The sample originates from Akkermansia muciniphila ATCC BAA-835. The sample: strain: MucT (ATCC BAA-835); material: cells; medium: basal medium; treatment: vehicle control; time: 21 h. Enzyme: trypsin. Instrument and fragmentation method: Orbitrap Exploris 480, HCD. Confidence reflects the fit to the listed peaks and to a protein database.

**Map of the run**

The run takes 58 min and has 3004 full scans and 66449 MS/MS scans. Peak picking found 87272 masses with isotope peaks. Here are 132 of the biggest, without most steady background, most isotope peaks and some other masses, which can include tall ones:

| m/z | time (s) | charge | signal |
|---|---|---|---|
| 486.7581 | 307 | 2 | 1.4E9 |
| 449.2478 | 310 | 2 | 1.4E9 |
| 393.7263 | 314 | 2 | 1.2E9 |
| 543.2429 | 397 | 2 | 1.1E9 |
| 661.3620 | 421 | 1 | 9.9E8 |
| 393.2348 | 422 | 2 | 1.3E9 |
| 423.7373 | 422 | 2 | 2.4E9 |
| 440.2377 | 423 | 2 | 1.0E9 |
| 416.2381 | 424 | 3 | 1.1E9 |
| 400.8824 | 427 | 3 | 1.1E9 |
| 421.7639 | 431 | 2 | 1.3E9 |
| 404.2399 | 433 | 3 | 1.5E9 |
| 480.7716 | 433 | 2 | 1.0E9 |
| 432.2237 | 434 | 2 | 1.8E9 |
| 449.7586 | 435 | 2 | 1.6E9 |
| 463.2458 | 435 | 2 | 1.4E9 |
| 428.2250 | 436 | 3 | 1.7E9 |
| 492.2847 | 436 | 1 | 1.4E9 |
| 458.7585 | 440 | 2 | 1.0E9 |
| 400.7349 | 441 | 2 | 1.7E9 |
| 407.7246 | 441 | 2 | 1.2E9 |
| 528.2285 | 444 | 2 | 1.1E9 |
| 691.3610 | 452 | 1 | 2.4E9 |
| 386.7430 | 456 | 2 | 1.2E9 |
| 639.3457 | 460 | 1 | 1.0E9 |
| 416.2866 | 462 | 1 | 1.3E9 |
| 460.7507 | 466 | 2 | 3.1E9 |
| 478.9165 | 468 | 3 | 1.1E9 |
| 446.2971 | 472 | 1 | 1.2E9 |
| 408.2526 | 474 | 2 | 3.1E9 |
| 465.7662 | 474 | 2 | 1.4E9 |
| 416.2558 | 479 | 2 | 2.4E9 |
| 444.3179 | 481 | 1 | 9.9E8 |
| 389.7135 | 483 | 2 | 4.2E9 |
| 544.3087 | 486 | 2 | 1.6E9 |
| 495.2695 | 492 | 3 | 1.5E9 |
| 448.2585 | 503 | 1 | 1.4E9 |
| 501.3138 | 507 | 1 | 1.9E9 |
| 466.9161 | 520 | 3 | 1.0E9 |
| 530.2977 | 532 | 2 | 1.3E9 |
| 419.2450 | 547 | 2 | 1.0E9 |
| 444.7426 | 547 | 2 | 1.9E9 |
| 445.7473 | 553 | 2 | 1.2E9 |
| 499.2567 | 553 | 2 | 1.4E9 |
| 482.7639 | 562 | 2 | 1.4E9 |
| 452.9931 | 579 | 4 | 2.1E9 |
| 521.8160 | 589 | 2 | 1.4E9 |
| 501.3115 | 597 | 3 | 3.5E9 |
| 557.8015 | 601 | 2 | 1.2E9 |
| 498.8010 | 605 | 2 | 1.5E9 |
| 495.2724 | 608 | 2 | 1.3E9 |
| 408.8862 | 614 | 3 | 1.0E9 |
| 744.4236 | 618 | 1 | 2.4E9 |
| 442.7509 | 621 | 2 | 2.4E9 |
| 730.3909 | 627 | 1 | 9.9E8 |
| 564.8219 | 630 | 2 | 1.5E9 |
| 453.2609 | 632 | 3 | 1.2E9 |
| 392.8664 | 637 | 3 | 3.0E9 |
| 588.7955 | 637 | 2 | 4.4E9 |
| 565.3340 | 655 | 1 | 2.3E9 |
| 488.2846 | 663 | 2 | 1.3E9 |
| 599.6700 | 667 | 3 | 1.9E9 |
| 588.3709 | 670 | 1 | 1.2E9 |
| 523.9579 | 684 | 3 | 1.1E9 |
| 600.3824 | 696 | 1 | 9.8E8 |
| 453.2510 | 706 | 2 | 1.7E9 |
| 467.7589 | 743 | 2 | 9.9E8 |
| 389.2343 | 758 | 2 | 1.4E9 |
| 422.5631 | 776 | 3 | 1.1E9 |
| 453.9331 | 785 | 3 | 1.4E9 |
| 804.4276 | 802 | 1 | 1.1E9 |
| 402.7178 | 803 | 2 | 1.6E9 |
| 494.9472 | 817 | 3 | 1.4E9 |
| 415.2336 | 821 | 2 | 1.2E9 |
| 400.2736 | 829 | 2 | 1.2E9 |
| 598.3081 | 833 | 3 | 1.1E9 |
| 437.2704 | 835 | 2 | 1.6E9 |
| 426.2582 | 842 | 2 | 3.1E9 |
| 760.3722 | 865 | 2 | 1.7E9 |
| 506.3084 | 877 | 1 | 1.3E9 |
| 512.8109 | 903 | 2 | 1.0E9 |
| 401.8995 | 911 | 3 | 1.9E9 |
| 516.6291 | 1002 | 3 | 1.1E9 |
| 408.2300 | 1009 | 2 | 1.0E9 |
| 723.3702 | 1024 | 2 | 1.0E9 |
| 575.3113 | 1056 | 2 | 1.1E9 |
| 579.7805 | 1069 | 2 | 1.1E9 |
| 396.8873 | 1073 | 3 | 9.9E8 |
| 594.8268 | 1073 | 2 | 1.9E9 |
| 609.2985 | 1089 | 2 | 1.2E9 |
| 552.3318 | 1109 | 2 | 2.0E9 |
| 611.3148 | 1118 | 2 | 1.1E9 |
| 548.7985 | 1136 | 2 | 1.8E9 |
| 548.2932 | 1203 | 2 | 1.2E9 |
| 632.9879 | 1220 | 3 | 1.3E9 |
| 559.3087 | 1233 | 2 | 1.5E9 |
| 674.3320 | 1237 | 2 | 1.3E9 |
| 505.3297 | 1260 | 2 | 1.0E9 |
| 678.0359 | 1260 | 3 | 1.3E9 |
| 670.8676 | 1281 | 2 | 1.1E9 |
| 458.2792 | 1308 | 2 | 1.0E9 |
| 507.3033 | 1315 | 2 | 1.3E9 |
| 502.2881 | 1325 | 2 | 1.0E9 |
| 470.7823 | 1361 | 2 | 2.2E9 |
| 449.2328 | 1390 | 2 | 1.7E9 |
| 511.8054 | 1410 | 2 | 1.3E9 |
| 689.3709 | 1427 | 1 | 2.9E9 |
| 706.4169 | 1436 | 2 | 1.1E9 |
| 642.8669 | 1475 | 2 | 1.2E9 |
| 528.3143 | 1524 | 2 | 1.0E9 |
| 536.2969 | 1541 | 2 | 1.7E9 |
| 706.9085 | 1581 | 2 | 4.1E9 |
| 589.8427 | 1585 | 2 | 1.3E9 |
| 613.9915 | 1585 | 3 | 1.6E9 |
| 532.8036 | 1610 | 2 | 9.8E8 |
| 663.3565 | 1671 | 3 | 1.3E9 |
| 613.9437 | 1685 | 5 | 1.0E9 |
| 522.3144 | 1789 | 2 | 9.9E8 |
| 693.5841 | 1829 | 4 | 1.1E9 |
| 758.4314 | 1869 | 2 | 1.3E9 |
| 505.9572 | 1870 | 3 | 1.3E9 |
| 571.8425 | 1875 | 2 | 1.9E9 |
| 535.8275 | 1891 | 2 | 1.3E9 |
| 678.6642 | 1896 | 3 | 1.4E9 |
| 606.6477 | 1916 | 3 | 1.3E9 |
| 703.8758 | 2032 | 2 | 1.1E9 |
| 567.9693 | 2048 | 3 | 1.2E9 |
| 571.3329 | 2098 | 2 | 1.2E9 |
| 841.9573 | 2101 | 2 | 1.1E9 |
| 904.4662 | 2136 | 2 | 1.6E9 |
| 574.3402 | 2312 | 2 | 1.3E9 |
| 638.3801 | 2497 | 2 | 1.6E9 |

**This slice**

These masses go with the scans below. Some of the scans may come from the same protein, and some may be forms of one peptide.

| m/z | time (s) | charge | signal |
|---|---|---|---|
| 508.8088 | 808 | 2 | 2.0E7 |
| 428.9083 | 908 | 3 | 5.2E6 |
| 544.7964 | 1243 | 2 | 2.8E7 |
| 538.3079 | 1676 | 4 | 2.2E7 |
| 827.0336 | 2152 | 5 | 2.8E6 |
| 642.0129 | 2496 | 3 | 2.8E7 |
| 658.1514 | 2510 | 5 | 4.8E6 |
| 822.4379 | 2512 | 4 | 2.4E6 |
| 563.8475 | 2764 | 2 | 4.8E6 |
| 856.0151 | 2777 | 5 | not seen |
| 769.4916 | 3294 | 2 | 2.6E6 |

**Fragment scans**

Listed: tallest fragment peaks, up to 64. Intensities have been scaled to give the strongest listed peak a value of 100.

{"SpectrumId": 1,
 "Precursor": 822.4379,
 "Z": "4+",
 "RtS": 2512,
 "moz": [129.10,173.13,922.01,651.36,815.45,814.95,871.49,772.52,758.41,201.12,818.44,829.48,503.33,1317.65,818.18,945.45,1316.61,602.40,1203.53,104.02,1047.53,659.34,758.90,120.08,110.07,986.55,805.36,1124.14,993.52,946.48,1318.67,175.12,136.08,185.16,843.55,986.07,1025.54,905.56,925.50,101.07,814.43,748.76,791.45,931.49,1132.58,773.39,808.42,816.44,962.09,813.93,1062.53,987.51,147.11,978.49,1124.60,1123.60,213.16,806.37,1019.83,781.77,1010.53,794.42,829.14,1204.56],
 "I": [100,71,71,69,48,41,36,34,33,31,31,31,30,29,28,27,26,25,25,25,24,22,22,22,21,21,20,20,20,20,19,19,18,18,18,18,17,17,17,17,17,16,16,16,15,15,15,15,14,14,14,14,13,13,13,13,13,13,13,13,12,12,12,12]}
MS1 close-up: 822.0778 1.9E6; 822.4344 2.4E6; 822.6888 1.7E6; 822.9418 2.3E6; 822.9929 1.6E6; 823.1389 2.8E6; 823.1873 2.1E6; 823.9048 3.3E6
Best match: VISGRDMADEELKTLIVDGRTGILHGFTSR
Assignment confidence: fairly high
Protein: DNA topoisomerase (Amuc_0898, B2UQJ6)
Matched peaks:
m/z 110.07: imm(H)
m/z 120.08: imm(F)
m/z 175.12: y1
m/z 185.16: a2
m/z 213.16: b2
m/z 651.36: y12²⁺
m/z 758.41: y14²⁺
m/z 773.39: b14²⁺
m/z 814.95: y15²⁺
m/z 815.45: y15²⁺ iso1
m/z 818.18: parent-NH3⁴⁺
m/z 871.49: y16²⁺
m/z 922.01: y17²⁺
m/z 945.45: b9
m/z 986.07: y18²⁺
m/z 993.52: b18²⁺
m/z 1025.54: y28³⁺
m/z 1203.53: b11
m/z 1316.61: b12

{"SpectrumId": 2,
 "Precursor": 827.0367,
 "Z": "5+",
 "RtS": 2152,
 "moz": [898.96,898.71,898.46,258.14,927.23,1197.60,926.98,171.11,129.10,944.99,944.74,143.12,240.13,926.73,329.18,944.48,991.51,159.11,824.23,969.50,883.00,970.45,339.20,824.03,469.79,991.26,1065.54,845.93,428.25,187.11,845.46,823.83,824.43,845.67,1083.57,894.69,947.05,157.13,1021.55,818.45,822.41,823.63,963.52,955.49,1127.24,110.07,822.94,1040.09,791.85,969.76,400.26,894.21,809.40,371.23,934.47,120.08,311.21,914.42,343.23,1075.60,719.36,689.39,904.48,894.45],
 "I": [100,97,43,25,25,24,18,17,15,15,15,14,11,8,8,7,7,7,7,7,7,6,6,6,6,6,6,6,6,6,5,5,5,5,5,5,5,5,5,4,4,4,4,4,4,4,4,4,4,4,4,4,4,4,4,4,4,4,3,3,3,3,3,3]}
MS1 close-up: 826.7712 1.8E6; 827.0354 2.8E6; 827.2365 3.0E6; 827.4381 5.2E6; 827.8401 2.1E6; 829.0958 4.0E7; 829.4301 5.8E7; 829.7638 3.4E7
Best match: VASVAIPDMGEHDVMETAKAWKIPSLTLGKEHAAVSVSR
Assignment confidence: fairly high
Protein: DNA topoisomerase (Amuc_0898, B2UQJ6)
Matched peaks:
m/z 110.07: imm(H)
m/z 143.12: a2
m/z 171.11: b2
m/z 240.13: b3-H2O
m/z 258.14: b3
m/z 329.18: int. ASVA
m/z 339.20: b4-H2O
m/z 371.23: int. SVAI
m/z 400.26: a5
m/z 428.25: b5
m/z 689.39: y7
m/z 823.63: parent-NH3⁵⁺
m/z 823.83: parent-NH3⁵⁺ iso1
m/z 824.03: parent-NH3⁵⁺ iso2
m/z 824.23: parent-NH3⁵⁺ iso3
m/z 883.00: y17²⁺
m/z 947.05: y18²⁺
m/z 955.49: y9
m/z 1040.09: y19²⁺
m/z 1075.60: y20²⁺
m/z 1083.57: y10
m/z 1197.60: y33³⁺

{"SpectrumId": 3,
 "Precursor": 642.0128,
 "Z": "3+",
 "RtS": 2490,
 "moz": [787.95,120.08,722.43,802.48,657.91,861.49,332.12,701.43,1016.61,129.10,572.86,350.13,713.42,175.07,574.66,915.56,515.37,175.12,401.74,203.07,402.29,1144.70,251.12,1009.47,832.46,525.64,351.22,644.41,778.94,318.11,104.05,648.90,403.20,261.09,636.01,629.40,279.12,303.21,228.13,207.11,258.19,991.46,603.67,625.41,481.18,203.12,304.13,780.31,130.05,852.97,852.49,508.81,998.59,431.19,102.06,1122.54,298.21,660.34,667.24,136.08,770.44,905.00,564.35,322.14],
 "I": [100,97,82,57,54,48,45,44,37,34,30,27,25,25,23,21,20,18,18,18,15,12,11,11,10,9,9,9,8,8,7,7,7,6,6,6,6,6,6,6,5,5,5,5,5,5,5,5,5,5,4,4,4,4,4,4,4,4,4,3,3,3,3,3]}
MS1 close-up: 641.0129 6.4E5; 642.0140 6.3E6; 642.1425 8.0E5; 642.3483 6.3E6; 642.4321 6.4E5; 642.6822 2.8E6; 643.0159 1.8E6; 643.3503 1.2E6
Best match: DSFMEGIKTLTGEIVKR
Assignment confidence: high
Protein: DNA topoisomerase (Amuc_0898, B2UQJ6)
Matched peaks:
m/z 102.06: imm(E)
m/z 104.05: imm(M)
m/z 120.08: imm(F)
m/z 175.07: a2
m/z 175.12: y1
m/z 203.07: b2
m/z 251.12: int. FM-CO
m/z 258.19: y4²⁺
m/z 261.09: int. ME
m/z 279.12: int. FM
m/z 303.21: y2
m/z 318.11: int. MEG
m/z 322.14: a3
m/z 332.12: b3-H2O
m/z 350.13: b3
m/z 351.22: y6²⁺
m/z 401.74: y7²⁺
m/z 402.29: y3
m/z 431.19: int. MEGI
m/z 481.18: b4
m/z 508.81: y9²⁺
m/z 515.37: y4
m/z 525.64: y14³⁺
m/z 564.35: y10-NH3²⁺
m/z 572.86: y10²⁺
m/z 574.66: y15³⁺
m/z 603.67: y16³⁺
m/z 629.40: y11²⁺
m/z 636.01: parent-H2O³⁺
m/z 644.41: y5
m/z 648.90: y12-H2O²⁺
m/z 657.91: y12²⁺
m/z 667.24: b6
m/z 701.43: y6
m/z 713.42: y13-H2O²⁺
m/z 722.43: y13²⁺
m/z 778.94: y14-H2O²⁺
m/z 787.95: y14²⁺
m/z 802.48: y7
m/z 852.49: y15-H2O²⁺
m/z 852.97: y15-NH3²⁺
m/z 861.49: y15²⁺
m/z 905.00: y16²⁺
m/z 915.56: y8
m/z 991.46: b9-H2O
m/z 998.59: y9-H2O
m/z 1009.47: b9
m/z 1016.61: y9
m/z 1122.54: b10
m/z 1144.70: y10

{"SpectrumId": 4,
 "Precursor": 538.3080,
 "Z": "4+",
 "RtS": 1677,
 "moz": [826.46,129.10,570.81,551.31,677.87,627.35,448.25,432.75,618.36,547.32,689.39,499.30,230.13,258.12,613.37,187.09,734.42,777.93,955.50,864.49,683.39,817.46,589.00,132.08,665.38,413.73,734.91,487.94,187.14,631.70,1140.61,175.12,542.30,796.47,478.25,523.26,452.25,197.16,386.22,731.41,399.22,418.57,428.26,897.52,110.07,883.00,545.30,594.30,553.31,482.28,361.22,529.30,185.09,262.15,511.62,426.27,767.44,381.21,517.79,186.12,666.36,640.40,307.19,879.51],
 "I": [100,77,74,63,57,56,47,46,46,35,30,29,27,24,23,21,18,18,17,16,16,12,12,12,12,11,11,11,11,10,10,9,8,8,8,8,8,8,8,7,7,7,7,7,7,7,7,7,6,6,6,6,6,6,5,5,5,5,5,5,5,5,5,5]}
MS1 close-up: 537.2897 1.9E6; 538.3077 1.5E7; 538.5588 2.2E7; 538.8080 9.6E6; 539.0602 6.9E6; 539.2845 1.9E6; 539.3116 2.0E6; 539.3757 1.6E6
Against scan 2, this peptide measures about 1980.94 Da lighter. Shared peaks include scan 2's y7, y9 and y17²⁺.
Best match: AWKIPSLTLGKEHAAVSVSR
Assignment confidence: high
Protein: DNA topoisomerase (Amuc_0898, B2UQJ6)
Matched peaks:
m/z 110.07: imm(H)
m/z 175.12: y1
m/z 185.09: int. PS
m/z 186.12: int. GK
m/z 230.13: a2
m/z 258.12: b2
m/z 262.15: y2
m/z 361.22: y3
m/z 386.22: b3
m/z 399.22: int. PSLT
m/z 413.73: y8²⁺
m/z 418.57: y12³⁺
m/z 426.27: int. KIPS
m/z 448.25: y4
m/z 452.25: y13³⁺
m/z 478.25: y9²⁺
m/z 482.28: b4-NH3
m/z 487.94: b13³⁺
m/z 499.30: b4
m/z 511.62: b14³⁺
m/z 542.30: y10²⁺
m/z 547.32: y5
m/z 551.31: y16³⁺
m/z 570.81: y11²⁺
m/z 589.00: y17³⁺
m/z 618.36: y6
m/z 627.35: y12²⁺
m/z 631.70: y18³⁺
m/z 665.38: b6-H2O
m/z 666.36: b6-NH3
m/z 677.87: y13²⁺
m/z 683.39: b6
m/z 689.39: y7
m/z 731.41: b13²⁺
m/z 734.42: y14²⁺
m/z 777.93: y15²⁺
m/z 796.47: b7
m/z 817.46: y16-H2O²⁺
m/z 826.46: y8
m/z 879.51: b8-H2O
m/z 883.00: y17²⁺
m/z 897.52: b8
m/z 955.50: y9
m/z 1140.61: y11

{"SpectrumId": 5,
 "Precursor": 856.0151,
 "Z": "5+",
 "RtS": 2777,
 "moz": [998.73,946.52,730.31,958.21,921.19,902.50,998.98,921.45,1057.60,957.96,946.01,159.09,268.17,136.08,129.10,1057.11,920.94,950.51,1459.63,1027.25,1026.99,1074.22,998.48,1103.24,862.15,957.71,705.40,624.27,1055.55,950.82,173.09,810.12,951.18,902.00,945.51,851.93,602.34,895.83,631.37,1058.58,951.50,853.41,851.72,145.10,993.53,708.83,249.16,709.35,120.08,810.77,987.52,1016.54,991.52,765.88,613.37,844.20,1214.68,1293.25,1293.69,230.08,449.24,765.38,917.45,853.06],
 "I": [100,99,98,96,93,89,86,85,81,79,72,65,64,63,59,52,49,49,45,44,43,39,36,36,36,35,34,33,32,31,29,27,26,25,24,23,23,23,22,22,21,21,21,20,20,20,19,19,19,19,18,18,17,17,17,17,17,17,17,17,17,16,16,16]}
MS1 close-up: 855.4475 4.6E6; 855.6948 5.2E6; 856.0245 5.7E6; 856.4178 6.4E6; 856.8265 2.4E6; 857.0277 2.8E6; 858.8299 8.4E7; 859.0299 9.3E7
Best match: ATLYFPAREEDEAAGVEEAVKVASVAIPDMGEHDVMETAK
Assignment confidence: low
Protein: DNA topoisomerase (Amuc_0898, B2UQJ6), if the peptide is right
Matched peaks:
m/z 120.08: imm(F)
m/z 129.10: y1-H2O
m/z 136.08: imm(Y)
m/z 145.10: a2
m/z 173.09: b2
m/z 268.17: b3-H2O
m/z 449.24: b4
m/z 624.27: y11²⁺
m/z 730.31: y13²⁺
m/z 902.50: b8-H2O
m/z 1459.63: y13

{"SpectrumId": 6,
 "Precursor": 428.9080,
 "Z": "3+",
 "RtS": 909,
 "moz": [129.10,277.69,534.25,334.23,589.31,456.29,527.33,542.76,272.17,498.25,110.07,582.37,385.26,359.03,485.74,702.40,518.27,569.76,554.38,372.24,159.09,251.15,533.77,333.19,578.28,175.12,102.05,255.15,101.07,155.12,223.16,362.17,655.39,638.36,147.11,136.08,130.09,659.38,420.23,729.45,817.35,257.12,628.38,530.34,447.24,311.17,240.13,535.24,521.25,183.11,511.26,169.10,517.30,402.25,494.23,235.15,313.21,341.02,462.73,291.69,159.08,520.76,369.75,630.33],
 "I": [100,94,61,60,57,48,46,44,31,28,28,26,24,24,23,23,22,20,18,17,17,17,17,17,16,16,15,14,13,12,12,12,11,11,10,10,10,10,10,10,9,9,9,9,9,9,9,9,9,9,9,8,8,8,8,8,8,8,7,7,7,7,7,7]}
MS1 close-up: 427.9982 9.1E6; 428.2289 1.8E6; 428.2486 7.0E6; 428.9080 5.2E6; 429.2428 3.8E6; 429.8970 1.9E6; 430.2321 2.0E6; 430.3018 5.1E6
Best match: LKQMEQAALPR
Assignment confidence: high
Protein: DNA topoisomerase (Amuc_0898, B2UQJ6)
Matched peaks:
m/z 101.07: imm(Q)
m/z 102.05: imm(E)
m/z 175.12: y1
m/z 255.15: y2-NH3
m/z 272.17: y2
m/z 385.26: y3
m/z 456.29: y4
m/z 527.33: y5
m/z 630.33: b5
m/z 638.36: y6-NH3
m/z 655.39: y6
Probably mixed in: SRKPIIAANWK (3+, m/z 428.59): y1 147.11, y2 333.19, b3 372.24, y3 447.24, y4 518.27, b5 582.37, y5 589.31, y6 702.40

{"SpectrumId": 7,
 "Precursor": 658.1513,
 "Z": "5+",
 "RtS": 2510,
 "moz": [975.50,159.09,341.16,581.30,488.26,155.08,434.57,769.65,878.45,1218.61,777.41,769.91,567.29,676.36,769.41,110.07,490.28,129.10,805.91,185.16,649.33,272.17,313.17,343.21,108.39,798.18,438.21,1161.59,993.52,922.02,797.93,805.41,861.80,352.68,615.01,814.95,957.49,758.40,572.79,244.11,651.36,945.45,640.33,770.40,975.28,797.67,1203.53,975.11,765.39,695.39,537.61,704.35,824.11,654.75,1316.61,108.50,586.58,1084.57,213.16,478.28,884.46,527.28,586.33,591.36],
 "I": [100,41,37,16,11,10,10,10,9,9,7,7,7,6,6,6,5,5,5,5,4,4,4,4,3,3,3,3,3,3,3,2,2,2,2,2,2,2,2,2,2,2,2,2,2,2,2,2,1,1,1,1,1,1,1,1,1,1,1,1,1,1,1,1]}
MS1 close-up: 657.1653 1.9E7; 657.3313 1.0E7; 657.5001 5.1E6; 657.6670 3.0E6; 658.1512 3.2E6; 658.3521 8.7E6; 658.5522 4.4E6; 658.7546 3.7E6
The same neutral mass as scan 1, at another charge and at about the same time. Shared peaks include scan 1's b9, b11, b12, b18²⁺, y12²⁺, y14²⁺, y15²⁺ and y17²⁺.
Best match: VISGRDMADEELKTLIVDGRTGILHGFTSR
Assignment confidence: fairly high
Protein: DNA topoisomerase (Amuc_0898, B2UQJ6)
Matched peaks:
m/z 110.07: imm(H)
m/z 185.16: a2
m/z 213.16: b2
m/z 352.68: y6²⁺
m/z 434.57: y12³⁺
m/z 567.29: y5
m/z 615.01: y17³⁺
m/z 651.36: y12²⁺
m/z 654.75: parent-NH3⁵⁺
m/z 704.35: y6
m/z 758.40: y14²⁺
m/z 814.95: y15²⁺
m/z 824.11: b23³⁺
m/z 861.80: b24³⁺
m/z 922.02: y17²⁺
m/z 945.45: b9
m/z 975.50: b27³⁺
m/z 993.52: b18²⁺
m/z 1203.53: b11
m/z 1316.61: b12
Probably mixed in: NIHILADQNPDEALSIMDSYLKK (4+, m/z 657.84): b4 478.28, b5 591.36, y7 884.46, y9 1084.57

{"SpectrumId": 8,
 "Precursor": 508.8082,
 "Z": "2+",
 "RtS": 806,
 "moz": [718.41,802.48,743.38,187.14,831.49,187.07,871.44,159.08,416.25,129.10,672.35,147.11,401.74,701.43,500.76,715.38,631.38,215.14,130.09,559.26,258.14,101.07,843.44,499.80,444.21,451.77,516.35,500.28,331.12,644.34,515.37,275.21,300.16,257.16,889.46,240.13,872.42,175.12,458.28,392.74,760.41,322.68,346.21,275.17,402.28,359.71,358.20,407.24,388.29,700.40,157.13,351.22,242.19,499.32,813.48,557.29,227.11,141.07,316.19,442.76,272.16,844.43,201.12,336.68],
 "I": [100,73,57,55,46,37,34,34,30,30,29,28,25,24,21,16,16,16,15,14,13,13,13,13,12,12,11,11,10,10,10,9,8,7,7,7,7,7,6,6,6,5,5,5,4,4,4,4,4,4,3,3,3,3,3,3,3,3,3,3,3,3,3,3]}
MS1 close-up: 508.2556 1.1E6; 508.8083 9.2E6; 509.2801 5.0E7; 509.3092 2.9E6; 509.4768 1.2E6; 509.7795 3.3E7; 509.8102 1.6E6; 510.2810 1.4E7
Compared with scan 3, this peptide measures about 907.41 Da lighter. Shared peaks include scan 3's y1, y3, y4, y6, y6²⁺, y7 and y7²⁺.
Best match: TLTGEIVKR
Assignment confidence: high
Protein: DNA topoisomerase (Amuc_0898, B2UQJ6)
Matched peaks:
m/z 175.12: y1
m/z 187.14: a2
m/z 215.14: b2
m/z 272.16: int. LTG
m/z 300.16: int. GEI
m/z 316.19: b3
m/z 351.22: y6²⁺
m/z 392.74: y7-H2O²⁺
m/z 401.74: y7²⁺
m/z 402.28: y3
m/z 458.28: y8²⁺
m/z 499.80: parent-H2O²⁺
m/z 515.37: y4
m/z 701.43: y6
m/z 802.48: y7

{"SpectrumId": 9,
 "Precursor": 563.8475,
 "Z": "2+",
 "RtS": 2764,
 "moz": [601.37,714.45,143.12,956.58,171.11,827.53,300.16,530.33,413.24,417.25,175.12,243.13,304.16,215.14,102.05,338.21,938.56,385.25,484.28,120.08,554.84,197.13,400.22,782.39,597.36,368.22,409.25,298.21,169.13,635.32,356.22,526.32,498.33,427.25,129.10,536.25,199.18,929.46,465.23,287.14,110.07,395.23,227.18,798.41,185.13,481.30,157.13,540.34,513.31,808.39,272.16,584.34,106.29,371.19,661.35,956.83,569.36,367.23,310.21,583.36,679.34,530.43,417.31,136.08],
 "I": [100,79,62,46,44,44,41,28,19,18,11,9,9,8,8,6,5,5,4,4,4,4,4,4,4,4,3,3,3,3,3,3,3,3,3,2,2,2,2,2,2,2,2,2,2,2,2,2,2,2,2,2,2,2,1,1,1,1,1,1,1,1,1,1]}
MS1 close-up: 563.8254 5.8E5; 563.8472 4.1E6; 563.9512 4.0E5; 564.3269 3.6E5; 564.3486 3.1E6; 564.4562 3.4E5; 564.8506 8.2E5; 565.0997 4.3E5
Best match: GIELIALLER
Assignment confidence: high
Protein: DNA topoisomerase (Amuc_0898, B2UQJ6)
Matched peaks:
m/z 102.05: imm(E)
m/z 143.12: a2
m/z 157.13: int. IA-CO
m/z 171.11: b2
m/z 175.12: y1
m/z 185.13: int. IA
m/z 199.18: int. LI-CO
m/z 215.14: int. IE-CO
m/z 227.18: int. LI
m/z 243.13: int. IE
m/z 272.16: a3
m/z 287.14: y2-NH3
m/z 298.21: int. LIA
m/z 300.16: b3
m/z 304.16: y2
m/z 338.21: int. IEL-H2O
m/z 356.22: int. IEL
m/z 385.25: a4
m/z 395.23: b4-H2O
m/z 400.22: y3-NH3
m/z 413.24: b4
m/z 417.25: y3
m/z 427.25: int. ELIA
m/z 498.33: a5
m/z 513.31: y4-NH3
m/z 526.32: b5
m/z 530.33: y4
m/z 554.84: parent-H2O²⁺
m/z 569.36: a6
m/z 583.36: y5-H2O
m/z 584.34: y5-NH3
m/z 597.36: b6
m/z 601.37: y5
m/z 714.45: y6
m/z 827.53: y7
m/z 938.56: y8-H2O
m/z 956.58: y8

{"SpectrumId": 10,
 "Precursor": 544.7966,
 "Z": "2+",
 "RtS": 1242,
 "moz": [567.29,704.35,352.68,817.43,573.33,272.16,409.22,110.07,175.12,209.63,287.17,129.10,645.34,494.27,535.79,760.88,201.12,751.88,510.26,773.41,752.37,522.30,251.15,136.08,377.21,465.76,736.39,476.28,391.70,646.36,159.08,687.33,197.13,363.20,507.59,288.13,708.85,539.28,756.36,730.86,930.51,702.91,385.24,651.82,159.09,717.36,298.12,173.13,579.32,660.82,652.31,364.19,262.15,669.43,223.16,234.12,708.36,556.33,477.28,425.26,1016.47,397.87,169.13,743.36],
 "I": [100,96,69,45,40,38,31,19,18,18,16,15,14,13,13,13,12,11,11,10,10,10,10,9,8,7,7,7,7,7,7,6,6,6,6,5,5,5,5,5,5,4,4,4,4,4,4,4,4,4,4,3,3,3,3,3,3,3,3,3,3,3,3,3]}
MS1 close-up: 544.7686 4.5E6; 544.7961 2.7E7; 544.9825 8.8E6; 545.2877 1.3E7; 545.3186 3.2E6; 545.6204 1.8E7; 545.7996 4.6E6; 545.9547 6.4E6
Against scan 7, the neutral mass is about 2198.14 Da lighter. Recurring here: that scan's y5, y6 and y6²⁺.
Best match: TGILHGFTSR
Assignment confidence: high
Protein: DNA topoisomerase (Amuc_0898, B2UQJ6)
Matched peaks:
m/z 110.07: imm(H)
m/z 159.08: b2
m/z 175.12: y1
m/z 223.16: int. LH-CO
m/z 251.15: int. LH
m/z 262.15: y2
m/z 272.16: b3
m/z 352.68: y6²⁺
m/z 363.20: y3
m/z 385.24: b4
m/z 409.22: y7²⁺
m/z 465.76: y8²⁺
m/z 494.27: y9²⁺
m/z 510.26: y4
m/z 522.30: b5
m/z 535.79: parent-H2O²⁺
m/z 567.29: y5
m/z 579.32: b6
m/z 704.35: y6
m/z 817.43: y7
m/z 930.51: y8
Probably mixed in: EVLKELGKYPVTTR (3+, m/z 544.98): y3 377.21, y4 476.28, y5 573.33, y6 736.39

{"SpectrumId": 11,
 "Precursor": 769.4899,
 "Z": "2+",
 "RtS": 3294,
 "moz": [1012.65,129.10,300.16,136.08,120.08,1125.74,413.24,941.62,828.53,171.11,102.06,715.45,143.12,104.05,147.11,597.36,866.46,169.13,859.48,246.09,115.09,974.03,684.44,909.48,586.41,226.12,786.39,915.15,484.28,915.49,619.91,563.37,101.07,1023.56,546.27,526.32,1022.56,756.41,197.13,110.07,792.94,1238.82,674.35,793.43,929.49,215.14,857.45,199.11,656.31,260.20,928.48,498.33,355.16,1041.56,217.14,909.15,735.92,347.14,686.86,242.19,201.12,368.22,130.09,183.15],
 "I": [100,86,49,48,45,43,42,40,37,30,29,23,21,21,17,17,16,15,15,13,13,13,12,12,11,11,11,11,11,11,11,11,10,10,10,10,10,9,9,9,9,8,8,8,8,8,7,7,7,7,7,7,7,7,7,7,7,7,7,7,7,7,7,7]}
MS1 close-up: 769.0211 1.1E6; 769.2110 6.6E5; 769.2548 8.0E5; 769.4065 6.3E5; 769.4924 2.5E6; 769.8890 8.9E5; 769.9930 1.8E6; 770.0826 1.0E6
Compared with scan 9, the neutral mass is about 411.28 Da heavier. Shared peaks include that scan's b2, b3, b4, b5 and b6. Moved by the same mass: scan 9's y1 to 586.41 (y5 here), y2 to 715.45 (y6 here), y3 to 828.53 (y7 here), y4 to 941.62 (y8 here), y5 to 1012.65 (y9 here).
Best match: GIELIALLERIGLK
Assignment confidence: high
Protein: DNA topoisomerase (Amuc_0898, B2UQJ6)
Matched peaks:
m/z 102.06: imm(E)
m/z 129.10: y1-H2O
m/z 130.09: y1-NH3
m/z 143.12: a2
m/z 147.11: y1
m/z 171.11: b2
m/z 242.19: y2-H2O
m/z 260.20: y2
m/z 300.16: b3
m/z 413.24: b4
m/z 498.33: a5
m/z 526.32: b5
m/z 563.37: y10²⁺
m/z 586.41: y5
m/z 597.36: b6
m/z 619.91: y11²⁺
m/z 684.44: y12²⁺
m/z 715.45: y6
m/z 828.53: y7
m/z 941.62: y8
m/z 1012.65: y9
m/z 1125.74: y10
m/z 1238.82: y11

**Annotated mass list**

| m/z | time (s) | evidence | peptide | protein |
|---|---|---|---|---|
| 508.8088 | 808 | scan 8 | TLTGEIVKR | DNA topoisomerase (B2UQJ6) |
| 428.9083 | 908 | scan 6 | LKQMEQAALPR | DNA topoisomerase (B2UQJ6) |
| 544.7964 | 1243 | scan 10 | TGILHGFTSR | DNA topoisomerase (B2UQJ6) |
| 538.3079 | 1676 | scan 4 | AWKIPSLTLGKEHAAVSVSR | DNA topoisomerase (B2UQJ6) |
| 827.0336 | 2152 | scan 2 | VASVAIPDMGEHDVMETAKAWKIPSLTLGKEHAAVSVSR | DNA topoisomerase (B2UQJ6) |
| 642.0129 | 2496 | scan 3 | DSFMEGIKTLTGEIVKR | DNA topoisomerase (B2UQJ6) |
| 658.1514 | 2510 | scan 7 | VISGRDMADEELKTLIVDGRTGILHGFTSR | DNA topoisomerase (B2UQJ6) |
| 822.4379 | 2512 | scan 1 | VISGRDMADEELKTLIVDGRTGILHGFTSR | DNA topoisomerase (B2UQJ6) |
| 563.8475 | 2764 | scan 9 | GIELIALLER | DNA topoisomerase (B2UQJ6) |
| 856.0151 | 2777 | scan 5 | ATLYFPAREEDEAAGVEEAVKVASVAIPDMGEHDVMETAK (uncertain) | DNA topoisomerase (B2UQJ6), if the peptide is right |
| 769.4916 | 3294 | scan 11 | GIELIALLERIGLK | DNA topoisomerase (B2UQJ6) |

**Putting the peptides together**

- Scans 1, 2, 3, 4, 6, 7, 8, 9, 10 and 11: 9 peptides of DNA topoisomerase (Amuc_0898, B2UQJ6). These scans cover residues 562-575, 590-617, 664-693 and 731-769 of its 869 residues. Scan 5 may belong here too.